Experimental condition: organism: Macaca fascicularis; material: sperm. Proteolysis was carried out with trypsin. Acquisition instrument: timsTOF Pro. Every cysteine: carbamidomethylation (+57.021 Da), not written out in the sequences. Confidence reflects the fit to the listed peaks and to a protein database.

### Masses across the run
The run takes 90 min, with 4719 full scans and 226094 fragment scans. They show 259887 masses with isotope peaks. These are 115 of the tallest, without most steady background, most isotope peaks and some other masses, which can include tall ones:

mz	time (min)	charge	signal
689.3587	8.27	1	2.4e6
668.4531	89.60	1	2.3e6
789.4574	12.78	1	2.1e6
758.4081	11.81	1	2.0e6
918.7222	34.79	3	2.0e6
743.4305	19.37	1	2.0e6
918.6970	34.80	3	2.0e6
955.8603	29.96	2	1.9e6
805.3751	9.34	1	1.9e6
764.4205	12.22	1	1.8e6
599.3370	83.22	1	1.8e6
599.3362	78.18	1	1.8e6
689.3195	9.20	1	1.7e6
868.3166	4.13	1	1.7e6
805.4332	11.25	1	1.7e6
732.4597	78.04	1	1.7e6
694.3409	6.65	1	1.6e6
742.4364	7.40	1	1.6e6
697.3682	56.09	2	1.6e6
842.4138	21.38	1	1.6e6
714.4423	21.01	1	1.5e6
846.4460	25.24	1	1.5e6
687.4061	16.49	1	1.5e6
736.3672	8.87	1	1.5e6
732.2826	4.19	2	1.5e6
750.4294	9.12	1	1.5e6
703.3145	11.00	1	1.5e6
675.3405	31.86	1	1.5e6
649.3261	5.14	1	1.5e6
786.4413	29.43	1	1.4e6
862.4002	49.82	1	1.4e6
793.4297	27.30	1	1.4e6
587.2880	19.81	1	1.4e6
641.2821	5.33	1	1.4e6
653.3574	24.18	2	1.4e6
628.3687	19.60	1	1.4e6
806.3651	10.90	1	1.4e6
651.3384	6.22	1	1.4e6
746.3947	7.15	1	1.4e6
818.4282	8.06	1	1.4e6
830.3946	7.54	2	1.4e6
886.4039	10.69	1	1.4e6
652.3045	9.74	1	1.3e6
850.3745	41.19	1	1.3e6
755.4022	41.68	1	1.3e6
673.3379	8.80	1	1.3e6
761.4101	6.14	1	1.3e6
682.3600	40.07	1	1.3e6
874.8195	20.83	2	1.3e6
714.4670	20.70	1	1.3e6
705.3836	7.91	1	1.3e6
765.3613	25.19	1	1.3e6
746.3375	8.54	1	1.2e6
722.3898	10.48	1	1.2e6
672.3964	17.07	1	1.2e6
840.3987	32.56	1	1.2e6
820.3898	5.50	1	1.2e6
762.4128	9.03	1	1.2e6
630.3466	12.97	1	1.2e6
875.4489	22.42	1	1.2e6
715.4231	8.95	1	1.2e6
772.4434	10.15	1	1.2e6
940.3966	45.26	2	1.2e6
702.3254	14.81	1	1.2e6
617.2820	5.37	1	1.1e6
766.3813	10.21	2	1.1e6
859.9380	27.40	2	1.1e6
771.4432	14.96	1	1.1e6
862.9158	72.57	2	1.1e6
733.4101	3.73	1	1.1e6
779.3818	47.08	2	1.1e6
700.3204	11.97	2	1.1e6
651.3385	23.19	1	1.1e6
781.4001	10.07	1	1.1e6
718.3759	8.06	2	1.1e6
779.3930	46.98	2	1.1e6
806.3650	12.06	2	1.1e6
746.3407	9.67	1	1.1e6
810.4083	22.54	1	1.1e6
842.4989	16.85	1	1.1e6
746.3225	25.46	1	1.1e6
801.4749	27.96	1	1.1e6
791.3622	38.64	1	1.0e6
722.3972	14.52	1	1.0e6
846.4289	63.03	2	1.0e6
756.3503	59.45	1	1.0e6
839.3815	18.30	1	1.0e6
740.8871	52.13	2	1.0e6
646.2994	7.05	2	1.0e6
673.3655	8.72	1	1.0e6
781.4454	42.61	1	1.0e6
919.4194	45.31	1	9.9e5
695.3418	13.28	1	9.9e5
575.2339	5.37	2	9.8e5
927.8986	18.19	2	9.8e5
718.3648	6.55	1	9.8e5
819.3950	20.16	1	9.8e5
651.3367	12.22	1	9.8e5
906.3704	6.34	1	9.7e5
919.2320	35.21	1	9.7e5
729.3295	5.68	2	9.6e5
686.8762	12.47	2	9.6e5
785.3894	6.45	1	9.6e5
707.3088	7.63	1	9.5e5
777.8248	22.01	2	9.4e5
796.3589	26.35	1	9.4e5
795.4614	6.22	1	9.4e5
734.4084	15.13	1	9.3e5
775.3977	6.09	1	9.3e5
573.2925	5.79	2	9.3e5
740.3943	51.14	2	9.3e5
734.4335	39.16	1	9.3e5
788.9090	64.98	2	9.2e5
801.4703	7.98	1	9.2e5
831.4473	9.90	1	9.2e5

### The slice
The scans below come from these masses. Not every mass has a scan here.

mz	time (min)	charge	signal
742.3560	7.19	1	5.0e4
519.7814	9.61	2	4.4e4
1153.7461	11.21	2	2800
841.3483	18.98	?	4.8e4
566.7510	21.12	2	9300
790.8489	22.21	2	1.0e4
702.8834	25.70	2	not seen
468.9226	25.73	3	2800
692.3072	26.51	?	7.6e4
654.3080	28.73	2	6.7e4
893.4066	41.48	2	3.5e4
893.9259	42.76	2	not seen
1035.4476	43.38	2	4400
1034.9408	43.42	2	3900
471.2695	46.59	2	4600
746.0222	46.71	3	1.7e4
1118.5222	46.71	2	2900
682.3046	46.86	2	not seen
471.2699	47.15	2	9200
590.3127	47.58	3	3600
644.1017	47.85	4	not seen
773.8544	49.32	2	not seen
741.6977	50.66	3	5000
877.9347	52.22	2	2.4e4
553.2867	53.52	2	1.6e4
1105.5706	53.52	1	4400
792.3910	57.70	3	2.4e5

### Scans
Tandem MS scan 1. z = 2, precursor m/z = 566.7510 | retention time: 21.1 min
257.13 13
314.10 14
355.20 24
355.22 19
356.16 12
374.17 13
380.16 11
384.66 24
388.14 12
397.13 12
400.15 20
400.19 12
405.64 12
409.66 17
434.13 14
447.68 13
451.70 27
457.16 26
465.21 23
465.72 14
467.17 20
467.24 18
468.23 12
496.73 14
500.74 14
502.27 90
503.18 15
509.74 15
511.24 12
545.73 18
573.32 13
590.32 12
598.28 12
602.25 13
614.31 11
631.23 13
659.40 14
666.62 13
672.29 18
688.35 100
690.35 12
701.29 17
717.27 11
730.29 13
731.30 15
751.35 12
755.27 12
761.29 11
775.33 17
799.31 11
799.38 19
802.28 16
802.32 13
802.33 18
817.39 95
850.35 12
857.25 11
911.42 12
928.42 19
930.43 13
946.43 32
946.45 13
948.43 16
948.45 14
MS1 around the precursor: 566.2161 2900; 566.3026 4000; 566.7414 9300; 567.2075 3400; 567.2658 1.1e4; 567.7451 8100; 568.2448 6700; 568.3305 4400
Proposed peptide: DAEEWFHAK - near certain
Fragment matches: 355.20 is y3; 502.27 is y4; 688.35 is y5; 817.39 is y6; 946.43 is y7; 631.23 is b5; 799.38 is y6-H2O; 400.19 is y6-H2O(2+); 928.42 is y7-H2O; 465.21 is y7-NH3(2+)

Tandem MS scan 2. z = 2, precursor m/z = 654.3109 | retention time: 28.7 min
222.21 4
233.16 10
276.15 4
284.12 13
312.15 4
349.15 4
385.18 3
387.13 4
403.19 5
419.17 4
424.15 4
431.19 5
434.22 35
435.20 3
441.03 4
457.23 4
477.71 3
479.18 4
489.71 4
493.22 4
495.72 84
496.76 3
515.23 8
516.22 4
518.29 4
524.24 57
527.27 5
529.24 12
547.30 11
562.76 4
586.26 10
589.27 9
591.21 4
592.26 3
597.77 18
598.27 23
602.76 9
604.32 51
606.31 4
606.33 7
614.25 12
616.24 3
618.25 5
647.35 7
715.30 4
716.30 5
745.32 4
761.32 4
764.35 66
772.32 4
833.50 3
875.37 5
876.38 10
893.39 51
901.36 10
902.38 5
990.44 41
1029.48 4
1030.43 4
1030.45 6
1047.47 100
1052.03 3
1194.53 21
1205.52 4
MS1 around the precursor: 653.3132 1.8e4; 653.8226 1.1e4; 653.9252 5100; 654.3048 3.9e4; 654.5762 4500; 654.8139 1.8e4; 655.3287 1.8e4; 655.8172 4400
Proposed peptide: LFGPECGLSAEK - near certain
Fragment matches: 276.15 is y2; 434.22 is y4; 547.30 is y5; 604.32 is y6; 764.35 is y7; 893.39 is y8; 990.44 is y9; 495.72 is y9(2+); 1047.47 is y10; 524.24 is y10(2+); 1194.53 is y11; 597.77 is y11(2+); 761.32 is b7; 1030.43 is y10-NH3; 515.23 is y10-H2O(2+); 233.16 is a2; 284.12 is int GPE; 431.19 is int FGPE; 598.27 is y11(2+) iso1

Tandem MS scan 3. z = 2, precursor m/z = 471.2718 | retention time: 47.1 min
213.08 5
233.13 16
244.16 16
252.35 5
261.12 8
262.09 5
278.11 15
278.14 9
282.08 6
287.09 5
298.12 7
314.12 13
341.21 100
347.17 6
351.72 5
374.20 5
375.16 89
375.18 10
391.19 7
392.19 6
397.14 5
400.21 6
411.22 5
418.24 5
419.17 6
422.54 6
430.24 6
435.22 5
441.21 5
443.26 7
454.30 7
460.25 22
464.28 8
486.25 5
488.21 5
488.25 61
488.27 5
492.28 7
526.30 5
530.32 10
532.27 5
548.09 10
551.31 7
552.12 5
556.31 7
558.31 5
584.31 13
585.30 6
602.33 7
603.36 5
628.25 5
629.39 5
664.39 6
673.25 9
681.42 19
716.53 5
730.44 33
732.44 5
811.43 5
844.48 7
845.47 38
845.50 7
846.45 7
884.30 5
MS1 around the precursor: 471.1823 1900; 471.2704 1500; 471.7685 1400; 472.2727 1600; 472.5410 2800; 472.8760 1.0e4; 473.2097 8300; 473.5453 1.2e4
Proposed peptide: PYNILPPK - near certain
Fragment matches: 244.16 is y2; 341.21 is y3; 454.30 is y4; 681.42 is y6; 844.48 is y7; 261.12 is b2; 375.16 is b3; 488.25 is b4; 664.39 is y6-NH3; 584.31 is b5-NH3; 233.13 is a2; 347.17 is a3; 460.25 is a4

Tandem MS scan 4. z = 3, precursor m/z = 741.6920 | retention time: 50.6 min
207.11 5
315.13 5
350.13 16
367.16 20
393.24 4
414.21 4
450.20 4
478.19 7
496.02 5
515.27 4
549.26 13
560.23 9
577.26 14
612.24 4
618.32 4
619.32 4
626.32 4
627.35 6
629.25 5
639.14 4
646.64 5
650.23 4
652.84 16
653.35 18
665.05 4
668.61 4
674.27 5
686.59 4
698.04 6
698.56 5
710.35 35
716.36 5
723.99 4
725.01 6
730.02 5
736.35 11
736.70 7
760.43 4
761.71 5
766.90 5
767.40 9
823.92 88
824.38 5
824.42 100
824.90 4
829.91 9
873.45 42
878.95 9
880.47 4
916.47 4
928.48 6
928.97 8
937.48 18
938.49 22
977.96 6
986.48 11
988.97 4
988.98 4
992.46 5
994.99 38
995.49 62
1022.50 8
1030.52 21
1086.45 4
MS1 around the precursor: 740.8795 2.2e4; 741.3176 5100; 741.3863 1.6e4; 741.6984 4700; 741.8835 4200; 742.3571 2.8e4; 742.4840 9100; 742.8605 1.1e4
Proposed peptide: YADQVNIDYLMNRPQNLR - near certain
Fragment matches: 627.35 is y5; 652.84 is y10(2+); 710.35 is y11(2+); 823.92 is y13(2+); 873.45 is y14(2+); 937.48 is y15(2+); 994.99 is y16(2+); 1030.52 is y17(2+); 350.13 is b3; 478.19 is b4; 577.26 is b5; 880.47 is y7-NH3; 928.48 is y15-H2O(2+); 928.97 is y15-NH3(2+); 986.48 is y16-NH3(2+); 560.23 is b5-NH3; 674.27 is b6-NH3; 207.11 is a2; 450.20 is a4; 549.26 is a5; 315.13 is int ADQ; 515.27 is int LMNR; 653.35 is y10(2+) iso1; 824.42 is y13(2+) iso1; 995.49 is y16(2+) iso1

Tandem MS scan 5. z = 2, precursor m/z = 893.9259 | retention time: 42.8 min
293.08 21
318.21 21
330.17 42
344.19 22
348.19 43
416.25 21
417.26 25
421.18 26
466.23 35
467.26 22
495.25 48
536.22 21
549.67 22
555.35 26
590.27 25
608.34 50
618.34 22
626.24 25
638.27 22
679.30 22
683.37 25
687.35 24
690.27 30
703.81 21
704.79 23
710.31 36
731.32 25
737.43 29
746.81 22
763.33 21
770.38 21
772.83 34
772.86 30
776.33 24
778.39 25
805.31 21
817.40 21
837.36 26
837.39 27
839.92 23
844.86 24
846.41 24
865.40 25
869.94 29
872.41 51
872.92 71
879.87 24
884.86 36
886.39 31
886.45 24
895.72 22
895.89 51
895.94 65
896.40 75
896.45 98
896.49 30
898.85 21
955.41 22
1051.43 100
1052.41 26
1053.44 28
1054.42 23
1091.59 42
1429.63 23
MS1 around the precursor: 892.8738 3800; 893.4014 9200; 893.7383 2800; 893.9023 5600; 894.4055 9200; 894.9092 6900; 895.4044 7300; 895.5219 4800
Proposed peptide: SFLFLKPEDEDYQR - near certain
Fragment matches: 466.23 is y3; 710.31 is y5; 1051.43 is y8; 590.27 is y9(2+); 348.19 is b3; 495.25 is b4; 608.34 is b5; 417.26 is b7(2+); 467.26 is a4

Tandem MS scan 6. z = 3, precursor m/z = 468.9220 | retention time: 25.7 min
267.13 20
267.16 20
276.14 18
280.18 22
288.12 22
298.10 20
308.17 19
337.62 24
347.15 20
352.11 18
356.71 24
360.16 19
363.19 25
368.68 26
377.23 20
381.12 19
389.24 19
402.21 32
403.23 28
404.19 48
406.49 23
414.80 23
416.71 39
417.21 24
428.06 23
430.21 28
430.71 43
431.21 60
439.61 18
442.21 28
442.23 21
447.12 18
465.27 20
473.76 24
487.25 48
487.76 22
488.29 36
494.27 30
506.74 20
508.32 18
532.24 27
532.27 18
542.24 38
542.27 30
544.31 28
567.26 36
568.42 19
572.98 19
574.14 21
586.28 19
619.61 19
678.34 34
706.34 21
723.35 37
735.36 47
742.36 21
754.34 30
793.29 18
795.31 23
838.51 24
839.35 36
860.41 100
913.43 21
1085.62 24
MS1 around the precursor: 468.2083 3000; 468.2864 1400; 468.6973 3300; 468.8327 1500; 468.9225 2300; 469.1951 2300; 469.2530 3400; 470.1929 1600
Proposed peptide: PGFQHVGHLVSVK - long shot
Fragment matches: 838.51 is y8; 488.29 is y9(2+); 430.21 is b4; 567.26 is b5; 723.35 is b7; 860.41 is b8; 430.71 is b8(2+); 487.25 is b9(2+); 1085.62 is y10-H2O

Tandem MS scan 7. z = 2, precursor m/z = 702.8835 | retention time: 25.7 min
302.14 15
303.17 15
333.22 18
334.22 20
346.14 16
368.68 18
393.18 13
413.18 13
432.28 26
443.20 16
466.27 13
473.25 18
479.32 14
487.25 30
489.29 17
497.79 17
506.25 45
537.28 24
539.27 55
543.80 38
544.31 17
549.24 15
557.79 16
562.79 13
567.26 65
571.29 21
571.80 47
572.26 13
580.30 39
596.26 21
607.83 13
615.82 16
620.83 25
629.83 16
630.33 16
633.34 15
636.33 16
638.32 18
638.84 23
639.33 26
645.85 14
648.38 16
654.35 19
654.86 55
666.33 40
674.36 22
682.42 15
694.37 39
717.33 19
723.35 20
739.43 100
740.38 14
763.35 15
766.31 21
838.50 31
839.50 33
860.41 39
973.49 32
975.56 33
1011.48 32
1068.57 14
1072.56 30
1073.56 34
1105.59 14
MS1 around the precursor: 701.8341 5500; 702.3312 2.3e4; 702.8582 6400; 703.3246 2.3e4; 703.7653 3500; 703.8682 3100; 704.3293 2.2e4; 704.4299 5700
Proposed peptide: PGFQHVGHLVSVK - near certain
Fragment matches: 333.22 is y3; 432.28 is y4; 682.42 is y6; 739.43 is y7; 838.50 is y8; 975.56 is y9; 654.35 is y12(2+); 567.26 is b5; 666.33 is b6; 723.35 is b7; 860.41 is b8; 973.49 is b9; 487.25 is b9(2+); 1072.56 is b10; 580.30 is b11(2+); 629.83 is b12(2+); 543.80 is y10-NH3(2+); 645.85 is y12-NH3(2+); 413.18 is b4-NH3; 549.24 is b5-H2O; 571.29 is b11-H2O(2+); 571.80 is b11-NH3(2+); 620.83 is b12-H2O(2+); 539.27 is a5; 694.37 is precursor-NH3(2+); 839.50 is y8 iso1; 1073.56 is b10 iso1

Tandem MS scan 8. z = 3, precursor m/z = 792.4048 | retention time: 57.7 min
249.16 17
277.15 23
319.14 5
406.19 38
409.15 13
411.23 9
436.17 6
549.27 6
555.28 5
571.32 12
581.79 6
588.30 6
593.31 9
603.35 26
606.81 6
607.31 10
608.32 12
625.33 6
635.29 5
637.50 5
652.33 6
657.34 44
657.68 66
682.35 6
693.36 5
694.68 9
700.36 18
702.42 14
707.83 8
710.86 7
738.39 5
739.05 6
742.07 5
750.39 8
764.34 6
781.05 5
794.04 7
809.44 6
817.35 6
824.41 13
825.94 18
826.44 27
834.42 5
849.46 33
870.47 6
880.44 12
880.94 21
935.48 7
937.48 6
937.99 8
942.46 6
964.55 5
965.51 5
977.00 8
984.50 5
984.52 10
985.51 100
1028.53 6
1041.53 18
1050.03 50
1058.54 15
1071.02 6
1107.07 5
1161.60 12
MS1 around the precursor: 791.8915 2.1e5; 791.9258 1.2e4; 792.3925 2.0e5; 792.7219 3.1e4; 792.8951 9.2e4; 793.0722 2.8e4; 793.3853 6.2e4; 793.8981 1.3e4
Proposed peptide: YLEPILNNEKPETNLFDVAR - very likely
Fragment matches: 607.31 is y5; 935.48 is y8; 880.44 is y15(2+); 985.51 is y17(2+); 657.34 is y17(3+); 1050.03 is y18(2+); 700.36 is y18(3+); 277.15 is b2; 406.19 is b3; 977.00 is y17-NH3(2+); 1041.53 is y18-NH3(2+); 249.16 is a2; 657.68 is y17(3+) iso1; 880.94 is y15(2+) iso1

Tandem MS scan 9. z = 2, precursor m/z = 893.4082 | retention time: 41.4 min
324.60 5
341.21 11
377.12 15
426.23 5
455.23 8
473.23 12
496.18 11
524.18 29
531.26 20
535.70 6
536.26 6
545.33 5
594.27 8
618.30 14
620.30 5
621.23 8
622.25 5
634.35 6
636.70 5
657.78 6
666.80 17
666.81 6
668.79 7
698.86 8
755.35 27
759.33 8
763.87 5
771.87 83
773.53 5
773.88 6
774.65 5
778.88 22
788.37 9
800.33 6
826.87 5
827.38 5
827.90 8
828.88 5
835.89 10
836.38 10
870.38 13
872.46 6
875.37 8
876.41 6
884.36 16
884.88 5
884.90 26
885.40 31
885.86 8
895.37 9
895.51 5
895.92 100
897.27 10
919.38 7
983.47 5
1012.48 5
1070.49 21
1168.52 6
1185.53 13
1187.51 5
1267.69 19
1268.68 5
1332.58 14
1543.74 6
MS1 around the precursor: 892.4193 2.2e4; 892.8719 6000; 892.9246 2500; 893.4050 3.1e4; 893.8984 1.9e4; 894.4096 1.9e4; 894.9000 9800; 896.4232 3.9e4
Proposed peptide: DQPLFDSLDHSPQMR - near certain
Fragment matches: 531.26 is y4; 618.30 is y5; 755.35 is y6; 870.38 is y7; 983.47 is y8; 1070.49 is y9; 1185.53 is y10; 1332.58 is y11; 666.81 is y11(2+); 771.87 is y13(2+); 835.89 is y14(2+); 1168.52 is b10; 657.78 is y11-H2O(2+); 827.38 is y14-NH3(2+); 884.90 is precursor-NH3(2+); 473.23 is int PLFD; 885.40 is precursor-NH3(2+) iso1

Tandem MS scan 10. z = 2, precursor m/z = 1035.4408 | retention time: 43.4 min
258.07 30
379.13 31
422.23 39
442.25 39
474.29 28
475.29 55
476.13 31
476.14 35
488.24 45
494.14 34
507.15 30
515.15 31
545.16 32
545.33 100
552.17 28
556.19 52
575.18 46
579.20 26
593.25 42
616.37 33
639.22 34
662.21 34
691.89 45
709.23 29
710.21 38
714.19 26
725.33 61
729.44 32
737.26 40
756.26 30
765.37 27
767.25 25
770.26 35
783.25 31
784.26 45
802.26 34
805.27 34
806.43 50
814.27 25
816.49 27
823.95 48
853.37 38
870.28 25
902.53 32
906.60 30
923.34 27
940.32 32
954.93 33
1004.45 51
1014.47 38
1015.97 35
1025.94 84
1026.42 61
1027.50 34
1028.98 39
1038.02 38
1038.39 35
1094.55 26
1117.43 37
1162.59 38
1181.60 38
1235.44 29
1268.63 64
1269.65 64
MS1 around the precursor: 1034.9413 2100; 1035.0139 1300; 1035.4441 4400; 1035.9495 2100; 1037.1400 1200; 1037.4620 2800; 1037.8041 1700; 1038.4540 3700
Proposed peptide: GSM(ox)SDGSYSSDYSLAAVDLK picked at isotope +1 - very likely
Fragment matches: 474.29 is y4; 545.33 is y5; 616.37 is y6; 729.44 is y7; 816.49 is y8; 1094.55 is y10; 1181.60 is y11; 1268.63 is y12; 379.13 is b4; 476.14 is b5-H2O; 783.25 is b8-H2O; 870.28 is b9-H2O; 1235.44 is b12-H2O; 1025.94 is precursor-H2O(2+); 1026.42 is precursor-NH3(2+); 784.26 is b8-H2O iso1

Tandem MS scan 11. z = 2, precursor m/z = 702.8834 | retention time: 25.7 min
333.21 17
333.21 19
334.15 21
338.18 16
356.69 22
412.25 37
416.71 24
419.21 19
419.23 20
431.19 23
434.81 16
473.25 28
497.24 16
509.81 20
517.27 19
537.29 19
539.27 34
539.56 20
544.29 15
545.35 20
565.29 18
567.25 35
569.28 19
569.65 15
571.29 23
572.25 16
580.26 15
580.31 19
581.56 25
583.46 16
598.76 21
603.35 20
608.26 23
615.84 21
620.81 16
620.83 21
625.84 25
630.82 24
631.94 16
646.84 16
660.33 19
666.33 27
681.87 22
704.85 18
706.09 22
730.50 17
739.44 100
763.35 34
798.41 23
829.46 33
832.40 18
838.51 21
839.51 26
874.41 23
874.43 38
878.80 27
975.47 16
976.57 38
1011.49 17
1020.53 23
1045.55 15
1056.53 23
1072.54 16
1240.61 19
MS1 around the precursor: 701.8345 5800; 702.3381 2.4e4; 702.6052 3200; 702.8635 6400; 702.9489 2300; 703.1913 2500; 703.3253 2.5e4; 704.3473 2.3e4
The same precursor as scan 7 and at about the same time. The peaks in common include scan 7's b5, b6, b11(2+), y3, y7 and y8.
Proposed peptide: PGFQHVGHLVSVK - toss-up
Fragment matches: 333.21 is y3; 545.35 is y5; 739.44 is y7; 838.51 is y8; 625.84 is y11(2+); 567.25 is b5; 666.33 is b6; 580.31 is b11(2+); 333.21 is y6-NH3(2+); 571.29 is b11-H2O(2+); 620.83 is b12-H2O(2+); 539.27 is a5

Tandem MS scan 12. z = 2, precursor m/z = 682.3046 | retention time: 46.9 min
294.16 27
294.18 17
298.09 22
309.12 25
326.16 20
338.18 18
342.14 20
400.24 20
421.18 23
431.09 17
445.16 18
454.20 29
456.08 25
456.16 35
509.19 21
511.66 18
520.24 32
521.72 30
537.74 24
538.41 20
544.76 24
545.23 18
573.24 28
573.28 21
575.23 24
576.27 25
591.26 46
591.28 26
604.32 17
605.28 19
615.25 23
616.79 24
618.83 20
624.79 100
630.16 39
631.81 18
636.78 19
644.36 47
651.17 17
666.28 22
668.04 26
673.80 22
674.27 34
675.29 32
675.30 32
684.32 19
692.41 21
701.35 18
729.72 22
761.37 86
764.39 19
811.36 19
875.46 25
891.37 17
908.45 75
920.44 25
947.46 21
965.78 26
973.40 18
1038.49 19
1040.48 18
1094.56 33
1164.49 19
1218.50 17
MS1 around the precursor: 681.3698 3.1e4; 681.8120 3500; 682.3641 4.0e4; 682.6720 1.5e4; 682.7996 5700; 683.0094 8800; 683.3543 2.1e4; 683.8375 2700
Proposed peptide: DPNEFAVHCFK - near certain
Fragment matches: 294.18 is y2; 454.20 is y3; 591.26 is y4; 761.37 is y6; 908.45 is y7; 576.27 is y9(2+); 624.79 is y10(2+); 456.16 is b4; 674.27 is b6; 309.12 is b3-H2O; 673.80 is precursor-NH3(2+); 445.16 is int HCF

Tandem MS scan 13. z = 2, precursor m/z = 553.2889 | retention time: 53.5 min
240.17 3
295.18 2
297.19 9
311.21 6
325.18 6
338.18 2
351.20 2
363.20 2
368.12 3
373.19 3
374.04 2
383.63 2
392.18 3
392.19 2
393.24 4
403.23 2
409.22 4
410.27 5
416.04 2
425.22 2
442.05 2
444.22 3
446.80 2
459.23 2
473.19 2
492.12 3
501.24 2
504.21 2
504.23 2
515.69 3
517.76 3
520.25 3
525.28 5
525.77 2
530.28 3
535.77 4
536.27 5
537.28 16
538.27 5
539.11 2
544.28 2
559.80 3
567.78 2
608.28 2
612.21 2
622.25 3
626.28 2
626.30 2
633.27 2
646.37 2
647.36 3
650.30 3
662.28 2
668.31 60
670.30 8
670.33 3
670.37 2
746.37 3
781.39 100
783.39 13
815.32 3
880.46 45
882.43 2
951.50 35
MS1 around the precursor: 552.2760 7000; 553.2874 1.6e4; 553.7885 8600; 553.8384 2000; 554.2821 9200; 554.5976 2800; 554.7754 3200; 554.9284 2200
Proposed peptide: GPAVLMQAYR - near certain
Fragment matches: 338.18 is y2; 409.22 is y3; 537.28 is y4; 668.31 is y5; 781.39 is y6; 880.46 is y7; 951.50 is y8; 325.18 is b4; 392.19 is y3-NH3; 520.25 is y4-NH3; 297.19 is a4; 544.28 is precursor-H2O(2+)

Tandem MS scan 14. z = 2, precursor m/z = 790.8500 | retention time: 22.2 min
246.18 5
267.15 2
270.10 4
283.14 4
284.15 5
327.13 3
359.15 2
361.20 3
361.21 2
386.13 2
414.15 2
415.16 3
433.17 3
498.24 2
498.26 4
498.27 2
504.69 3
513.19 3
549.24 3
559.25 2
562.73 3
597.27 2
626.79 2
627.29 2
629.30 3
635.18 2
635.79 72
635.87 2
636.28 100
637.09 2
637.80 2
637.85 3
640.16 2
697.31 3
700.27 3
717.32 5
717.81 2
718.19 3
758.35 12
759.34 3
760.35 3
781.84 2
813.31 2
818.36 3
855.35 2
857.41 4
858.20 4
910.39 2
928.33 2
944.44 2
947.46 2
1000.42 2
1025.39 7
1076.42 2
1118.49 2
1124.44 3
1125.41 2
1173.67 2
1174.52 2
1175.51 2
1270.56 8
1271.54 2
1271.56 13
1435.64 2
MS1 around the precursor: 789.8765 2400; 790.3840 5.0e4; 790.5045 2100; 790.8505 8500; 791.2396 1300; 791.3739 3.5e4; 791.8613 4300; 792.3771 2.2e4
Proposed peptide: FYPGDGSVEMHDVK - near certain
Fragment matches: 246.18 is y2; 361.21 is y3; 498.27 is y4; 629.30 is y5; 758.35 is y6; 857.41 is y7; 944.44 is y8; 1270.56 is y12; 635.79 is y12(2+); 717.32 is y13(2+); 717.81 is b13(2+); 626.79 is y12-H2O(2+); 283.14 is a2; 781.84 is precursor-H2O(2+); 270.10 is int PGD; 359.15 is int DGSV; 433.17 is int YPGD; 636.28 is y12(2+) iso1; 1271.56 is y12 iso1

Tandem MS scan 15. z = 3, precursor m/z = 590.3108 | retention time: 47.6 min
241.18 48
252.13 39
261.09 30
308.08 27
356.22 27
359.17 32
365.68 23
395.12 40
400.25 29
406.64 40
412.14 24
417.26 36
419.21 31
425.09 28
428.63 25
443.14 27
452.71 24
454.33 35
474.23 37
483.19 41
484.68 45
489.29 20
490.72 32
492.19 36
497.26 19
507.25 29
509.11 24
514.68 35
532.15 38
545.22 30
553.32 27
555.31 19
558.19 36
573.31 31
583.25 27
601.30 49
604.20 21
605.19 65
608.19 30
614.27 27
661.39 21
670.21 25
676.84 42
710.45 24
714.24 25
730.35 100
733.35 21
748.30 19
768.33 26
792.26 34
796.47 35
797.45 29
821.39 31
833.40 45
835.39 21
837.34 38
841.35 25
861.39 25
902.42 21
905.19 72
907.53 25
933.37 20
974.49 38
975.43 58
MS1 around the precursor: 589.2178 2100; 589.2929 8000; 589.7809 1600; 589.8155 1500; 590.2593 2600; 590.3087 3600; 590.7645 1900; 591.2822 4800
Proposed peptide: REAMLEMLLQHQIR picked at isotope +1 - long shot
Fragment matches: 553.32 is y4; 907.53 is y7; 601.30 is b5; 730.35 is b6; 365.68 is b6(2+); 861.39 is b7; 974.49 is b8; 676.84 is b11(2+); 573.31 is a5

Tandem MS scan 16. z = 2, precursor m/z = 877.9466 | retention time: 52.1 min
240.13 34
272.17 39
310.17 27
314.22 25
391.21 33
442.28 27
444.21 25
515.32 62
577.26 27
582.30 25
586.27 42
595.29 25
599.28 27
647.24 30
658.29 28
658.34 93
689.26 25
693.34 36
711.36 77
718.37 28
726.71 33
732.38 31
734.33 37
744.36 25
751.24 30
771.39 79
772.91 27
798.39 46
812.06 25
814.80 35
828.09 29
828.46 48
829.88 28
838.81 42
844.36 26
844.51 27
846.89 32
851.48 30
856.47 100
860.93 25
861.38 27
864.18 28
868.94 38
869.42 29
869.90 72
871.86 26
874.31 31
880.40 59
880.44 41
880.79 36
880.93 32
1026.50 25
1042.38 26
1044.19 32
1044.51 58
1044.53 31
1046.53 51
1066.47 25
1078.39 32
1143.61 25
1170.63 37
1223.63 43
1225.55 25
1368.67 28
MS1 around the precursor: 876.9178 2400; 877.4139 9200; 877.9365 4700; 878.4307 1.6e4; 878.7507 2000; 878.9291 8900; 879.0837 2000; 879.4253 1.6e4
Proposed peptide: GPLSEQVSEAVSEAVPR - near certain
Fragment matches: 272.17 is y2; 442.28 is y4; 658.34 is y6; 828.46 is y8; 1044.53 is y10; 1143.61 is y11; 744.36 is y14(2+); 711.36 is b7; 798.39 is b8; 693.34 is b7-H2O; 868.94 is precursor-H2O(2+); 869.42 is precursor-NH3(2+); 444.21 is int SEQV

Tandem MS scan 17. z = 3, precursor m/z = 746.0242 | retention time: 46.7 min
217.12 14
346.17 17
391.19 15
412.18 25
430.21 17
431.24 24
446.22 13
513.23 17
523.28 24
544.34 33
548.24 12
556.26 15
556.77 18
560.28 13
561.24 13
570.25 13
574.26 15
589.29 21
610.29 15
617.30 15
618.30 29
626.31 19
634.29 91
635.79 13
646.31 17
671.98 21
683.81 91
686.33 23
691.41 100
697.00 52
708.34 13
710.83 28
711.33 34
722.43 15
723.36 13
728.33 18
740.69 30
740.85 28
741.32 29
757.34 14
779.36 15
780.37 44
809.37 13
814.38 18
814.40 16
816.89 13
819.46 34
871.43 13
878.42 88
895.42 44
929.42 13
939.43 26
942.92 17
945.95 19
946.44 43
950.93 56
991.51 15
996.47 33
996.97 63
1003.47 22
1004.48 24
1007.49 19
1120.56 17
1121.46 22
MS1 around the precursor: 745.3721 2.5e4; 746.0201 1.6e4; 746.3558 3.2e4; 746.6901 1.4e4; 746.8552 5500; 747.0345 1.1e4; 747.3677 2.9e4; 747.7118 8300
Proposed peptide: FPTTYFIPHEGPGPGDYNVK - very likely
Fragment matches: 523.28 is y4; 946.44 is y9; 1003.47 is y10; 683.81 is y13(2+); 895.42 is y16(2+); 945.95 is y17(2+); 996.47 is y18(2+); 697.00 is y19(3+); 346.17 is b3; 610.29 is b5; 757.34 is b6; 617.30 is b10(2+); 929.42 is y9-NH3; 996.97 is y18(2+) iso1; 1004.48 is y10 iso1

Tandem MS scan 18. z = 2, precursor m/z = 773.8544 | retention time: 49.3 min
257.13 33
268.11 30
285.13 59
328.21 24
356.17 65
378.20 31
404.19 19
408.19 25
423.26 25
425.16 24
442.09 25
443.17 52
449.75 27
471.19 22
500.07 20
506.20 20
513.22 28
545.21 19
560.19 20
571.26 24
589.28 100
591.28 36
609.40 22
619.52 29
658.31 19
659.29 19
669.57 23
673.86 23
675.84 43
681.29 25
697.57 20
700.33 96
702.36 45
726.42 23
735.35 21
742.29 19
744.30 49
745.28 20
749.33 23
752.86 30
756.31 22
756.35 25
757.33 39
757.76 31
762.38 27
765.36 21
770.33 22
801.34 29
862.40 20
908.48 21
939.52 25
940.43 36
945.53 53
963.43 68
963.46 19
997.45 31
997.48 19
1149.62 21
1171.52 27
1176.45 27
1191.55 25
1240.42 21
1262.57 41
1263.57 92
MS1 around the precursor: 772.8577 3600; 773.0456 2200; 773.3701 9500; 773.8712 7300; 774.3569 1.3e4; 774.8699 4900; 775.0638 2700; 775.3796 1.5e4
Proposed peptide: FHADICTLPDTEK - near certain
Fragment matches: 589.28 is y5; 702.36 is y6; 963.43 is y8; 1191.55 is y10; 1262.57 is y11; 700.33 is y12(2+); 285.13 is b2; 356.17 is b3; 471.19 is b4; 744.30 is b6; 571.26 is y5-H2O; 940.43 is b8-H2O; 443.17 is int PDTE

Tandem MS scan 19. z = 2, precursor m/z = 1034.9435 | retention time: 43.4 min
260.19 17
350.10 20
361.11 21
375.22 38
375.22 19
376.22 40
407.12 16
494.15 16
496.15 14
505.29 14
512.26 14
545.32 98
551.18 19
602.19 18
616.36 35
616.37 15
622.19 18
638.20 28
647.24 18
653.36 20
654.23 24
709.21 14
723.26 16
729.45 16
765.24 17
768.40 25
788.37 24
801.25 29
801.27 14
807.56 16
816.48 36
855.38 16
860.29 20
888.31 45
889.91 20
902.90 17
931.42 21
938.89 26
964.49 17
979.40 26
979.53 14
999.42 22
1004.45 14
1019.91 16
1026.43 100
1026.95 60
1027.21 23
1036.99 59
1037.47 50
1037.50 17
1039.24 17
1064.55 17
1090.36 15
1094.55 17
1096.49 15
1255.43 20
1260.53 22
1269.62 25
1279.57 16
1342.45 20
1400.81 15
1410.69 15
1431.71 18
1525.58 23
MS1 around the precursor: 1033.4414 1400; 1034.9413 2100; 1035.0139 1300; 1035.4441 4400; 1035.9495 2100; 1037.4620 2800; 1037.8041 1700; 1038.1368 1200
Proposed peptide: GSM(ox)SDGSYSSDYSLAAVDLK - near certain
Fragment matches: 260.19 is y2; 375.22 is y3; 545.32 is y5; 616.37 is y6; 729.45 is y7; 816.48 is y8; 979.53 is y9; 1094.55 is y10; 1431.71 is y13; 788.37 is y15(2+); 494.15 is b5; 551.18 is b6; 638.20 is b7; 801.27 is b8; 888.31 is b9; 1090.36 is b11; 1026.43 is precursor-NH3(2+); 350.10 is int M(ox)SD; 407.12 is int M(ox)SDG

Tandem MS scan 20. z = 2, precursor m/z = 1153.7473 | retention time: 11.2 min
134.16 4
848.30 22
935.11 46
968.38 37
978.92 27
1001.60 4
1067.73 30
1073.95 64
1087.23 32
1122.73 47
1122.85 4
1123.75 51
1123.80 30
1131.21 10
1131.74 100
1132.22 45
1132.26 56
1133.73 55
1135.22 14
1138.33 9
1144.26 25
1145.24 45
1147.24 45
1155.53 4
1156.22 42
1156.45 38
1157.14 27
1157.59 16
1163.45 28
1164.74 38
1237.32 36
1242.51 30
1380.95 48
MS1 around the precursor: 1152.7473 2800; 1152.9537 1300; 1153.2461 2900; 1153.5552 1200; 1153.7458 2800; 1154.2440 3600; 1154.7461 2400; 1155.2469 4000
Proposed peptide: unknown

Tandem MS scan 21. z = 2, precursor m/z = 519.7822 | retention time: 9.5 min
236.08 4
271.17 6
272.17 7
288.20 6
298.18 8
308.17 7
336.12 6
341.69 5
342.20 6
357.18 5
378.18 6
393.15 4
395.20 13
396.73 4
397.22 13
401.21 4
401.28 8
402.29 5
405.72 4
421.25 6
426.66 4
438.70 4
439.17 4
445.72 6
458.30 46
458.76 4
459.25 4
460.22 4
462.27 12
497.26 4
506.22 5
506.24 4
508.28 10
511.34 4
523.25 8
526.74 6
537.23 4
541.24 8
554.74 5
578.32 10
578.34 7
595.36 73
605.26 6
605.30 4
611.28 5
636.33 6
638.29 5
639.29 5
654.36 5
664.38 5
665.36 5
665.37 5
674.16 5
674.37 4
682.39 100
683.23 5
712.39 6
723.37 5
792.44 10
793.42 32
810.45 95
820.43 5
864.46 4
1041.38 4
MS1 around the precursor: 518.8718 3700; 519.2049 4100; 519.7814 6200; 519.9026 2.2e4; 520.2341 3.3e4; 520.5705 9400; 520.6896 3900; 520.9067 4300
Proposed peptide: DIQSHGIIR - near certain
Fragment matches: 288.20 is y2; 401.28 is y3; 458.30 is y4; 595.36 is y5; 298.18 is y5(2+); 682.39 is y6; 341.69 is y6(2+); 810.45 is y7; 405.72 is y7(2+); 462.27 is y8(2+); 357.18 is b3; 638.29 is b6; 864.46 is b8; 578.34 is y5-NH3; 664.38 is y6-H2O; 665.37 is y6-NH3; 792.44 is y7-H2O; 793.42 is y7-NH3; 396.73 is y7-H2O(2+); 397.22 is y7-NH3(2+); 308.17 is int HGI; 395.20 is int SHGI

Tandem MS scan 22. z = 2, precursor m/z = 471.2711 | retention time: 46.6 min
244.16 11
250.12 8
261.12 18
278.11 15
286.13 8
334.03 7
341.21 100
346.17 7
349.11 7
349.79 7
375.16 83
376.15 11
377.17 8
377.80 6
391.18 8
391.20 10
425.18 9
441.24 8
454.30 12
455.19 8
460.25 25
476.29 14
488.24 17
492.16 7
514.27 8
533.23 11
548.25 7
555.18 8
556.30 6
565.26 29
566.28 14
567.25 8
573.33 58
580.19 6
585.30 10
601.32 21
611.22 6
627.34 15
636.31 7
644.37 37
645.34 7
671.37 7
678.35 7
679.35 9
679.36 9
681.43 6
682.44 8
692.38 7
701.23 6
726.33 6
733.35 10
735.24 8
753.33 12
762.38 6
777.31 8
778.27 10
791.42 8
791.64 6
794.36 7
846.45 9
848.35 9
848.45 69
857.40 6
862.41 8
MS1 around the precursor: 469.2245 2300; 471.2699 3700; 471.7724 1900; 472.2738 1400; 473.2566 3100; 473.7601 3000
The same precursor as scan 3. Shared peaks include scan 3's b2, b3, b4, y3 and y4.
Proposed peptide: PYNILPPK - very likely
Fragment matches: 341.21 is y3; 454.30 is y4; 261.12 is b2; 375.16 is b3; 488.24 is b4; 601.32 is b5; 460.25 is a4; 573.33 is a5; 391.20 is int YNI

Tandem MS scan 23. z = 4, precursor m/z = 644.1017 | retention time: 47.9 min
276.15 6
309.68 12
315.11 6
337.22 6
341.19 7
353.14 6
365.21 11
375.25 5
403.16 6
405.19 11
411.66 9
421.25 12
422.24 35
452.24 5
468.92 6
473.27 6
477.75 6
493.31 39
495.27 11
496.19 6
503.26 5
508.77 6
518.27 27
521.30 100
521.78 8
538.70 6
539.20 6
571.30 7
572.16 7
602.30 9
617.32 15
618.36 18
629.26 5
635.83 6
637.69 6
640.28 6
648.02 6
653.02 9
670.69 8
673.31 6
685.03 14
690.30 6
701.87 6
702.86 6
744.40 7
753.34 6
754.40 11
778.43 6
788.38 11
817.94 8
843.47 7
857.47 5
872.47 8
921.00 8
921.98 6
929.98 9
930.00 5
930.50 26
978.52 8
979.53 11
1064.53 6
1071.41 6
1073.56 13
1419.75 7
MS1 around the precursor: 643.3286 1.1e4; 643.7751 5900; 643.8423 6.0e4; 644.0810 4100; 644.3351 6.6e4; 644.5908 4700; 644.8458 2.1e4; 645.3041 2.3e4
Proposed peptide: PPGLGVPPPQTLQLHSVTHVIEEK - very likely
Fragment matches: 276.15 is y2; 405.19 is y3; 518.27 is y4; 754.40 is y6; 477.75 is y8(2+); 1419.75 is y12; 930.00 is y16(2+); 978.52 is y17(2+); 685.03 is y18(3+); 365.21 is b4; 422.24 is b5; 521.30 is b6; 618.36 is b7; 653.02 is b19(3+); 701.87 is y12-NH3(2+); 872.47 is y15-H2O(2+); 921.00 is y16-H2O(2+); 493.31 is a6

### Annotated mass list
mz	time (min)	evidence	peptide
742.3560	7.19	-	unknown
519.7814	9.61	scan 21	DIQSHGIIR
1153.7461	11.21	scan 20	unknown
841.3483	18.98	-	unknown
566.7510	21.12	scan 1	DAEEWFHAK
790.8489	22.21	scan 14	FYPGDGSVEMHDVK
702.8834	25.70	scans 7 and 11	PGFQHVGHLVSVK
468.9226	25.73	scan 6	PGFQHVGHLVSVK (only a guess)
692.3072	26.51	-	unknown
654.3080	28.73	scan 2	LFGPECGLSAEK
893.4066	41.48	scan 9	DQPLFDSLDHSPQMR
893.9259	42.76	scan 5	SFLFLKPEDEDYQR
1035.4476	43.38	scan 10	GSM(ox)SDGSYSSDYSLAAVDLK picked at isotope +1
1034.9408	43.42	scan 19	GSM(ox)SDGSYSSDYSLAAVDLK
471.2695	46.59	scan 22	PYNILPPK
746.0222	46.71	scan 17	FPTTYFIPHEGPGPGDYNVK
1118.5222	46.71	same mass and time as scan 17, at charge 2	FPTTYFIPHEGPGPGDYNVK
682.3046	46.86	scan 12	DPNEFAVHCFK
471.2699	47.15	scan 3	PYNILPPK
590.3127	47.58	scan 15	REAMLEMLLQHQIR picked at isotope +1 (only a guess)
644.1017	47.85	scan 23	PPGLGVPPPQTLQLHSVTHVIEEK
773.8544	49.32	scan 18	FHADICTLPDTEK
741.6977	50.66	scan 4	YADQVNIDYLMNRPQNLR
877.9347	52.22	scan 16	GPLSEQVSEAVSEAVPR
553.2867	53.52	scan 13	GPAVLMQAYR
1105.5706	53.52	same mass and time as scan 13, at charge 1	GPAVLMQAYR
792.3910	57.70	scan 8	YLEPILNNEKPETNLFDVAR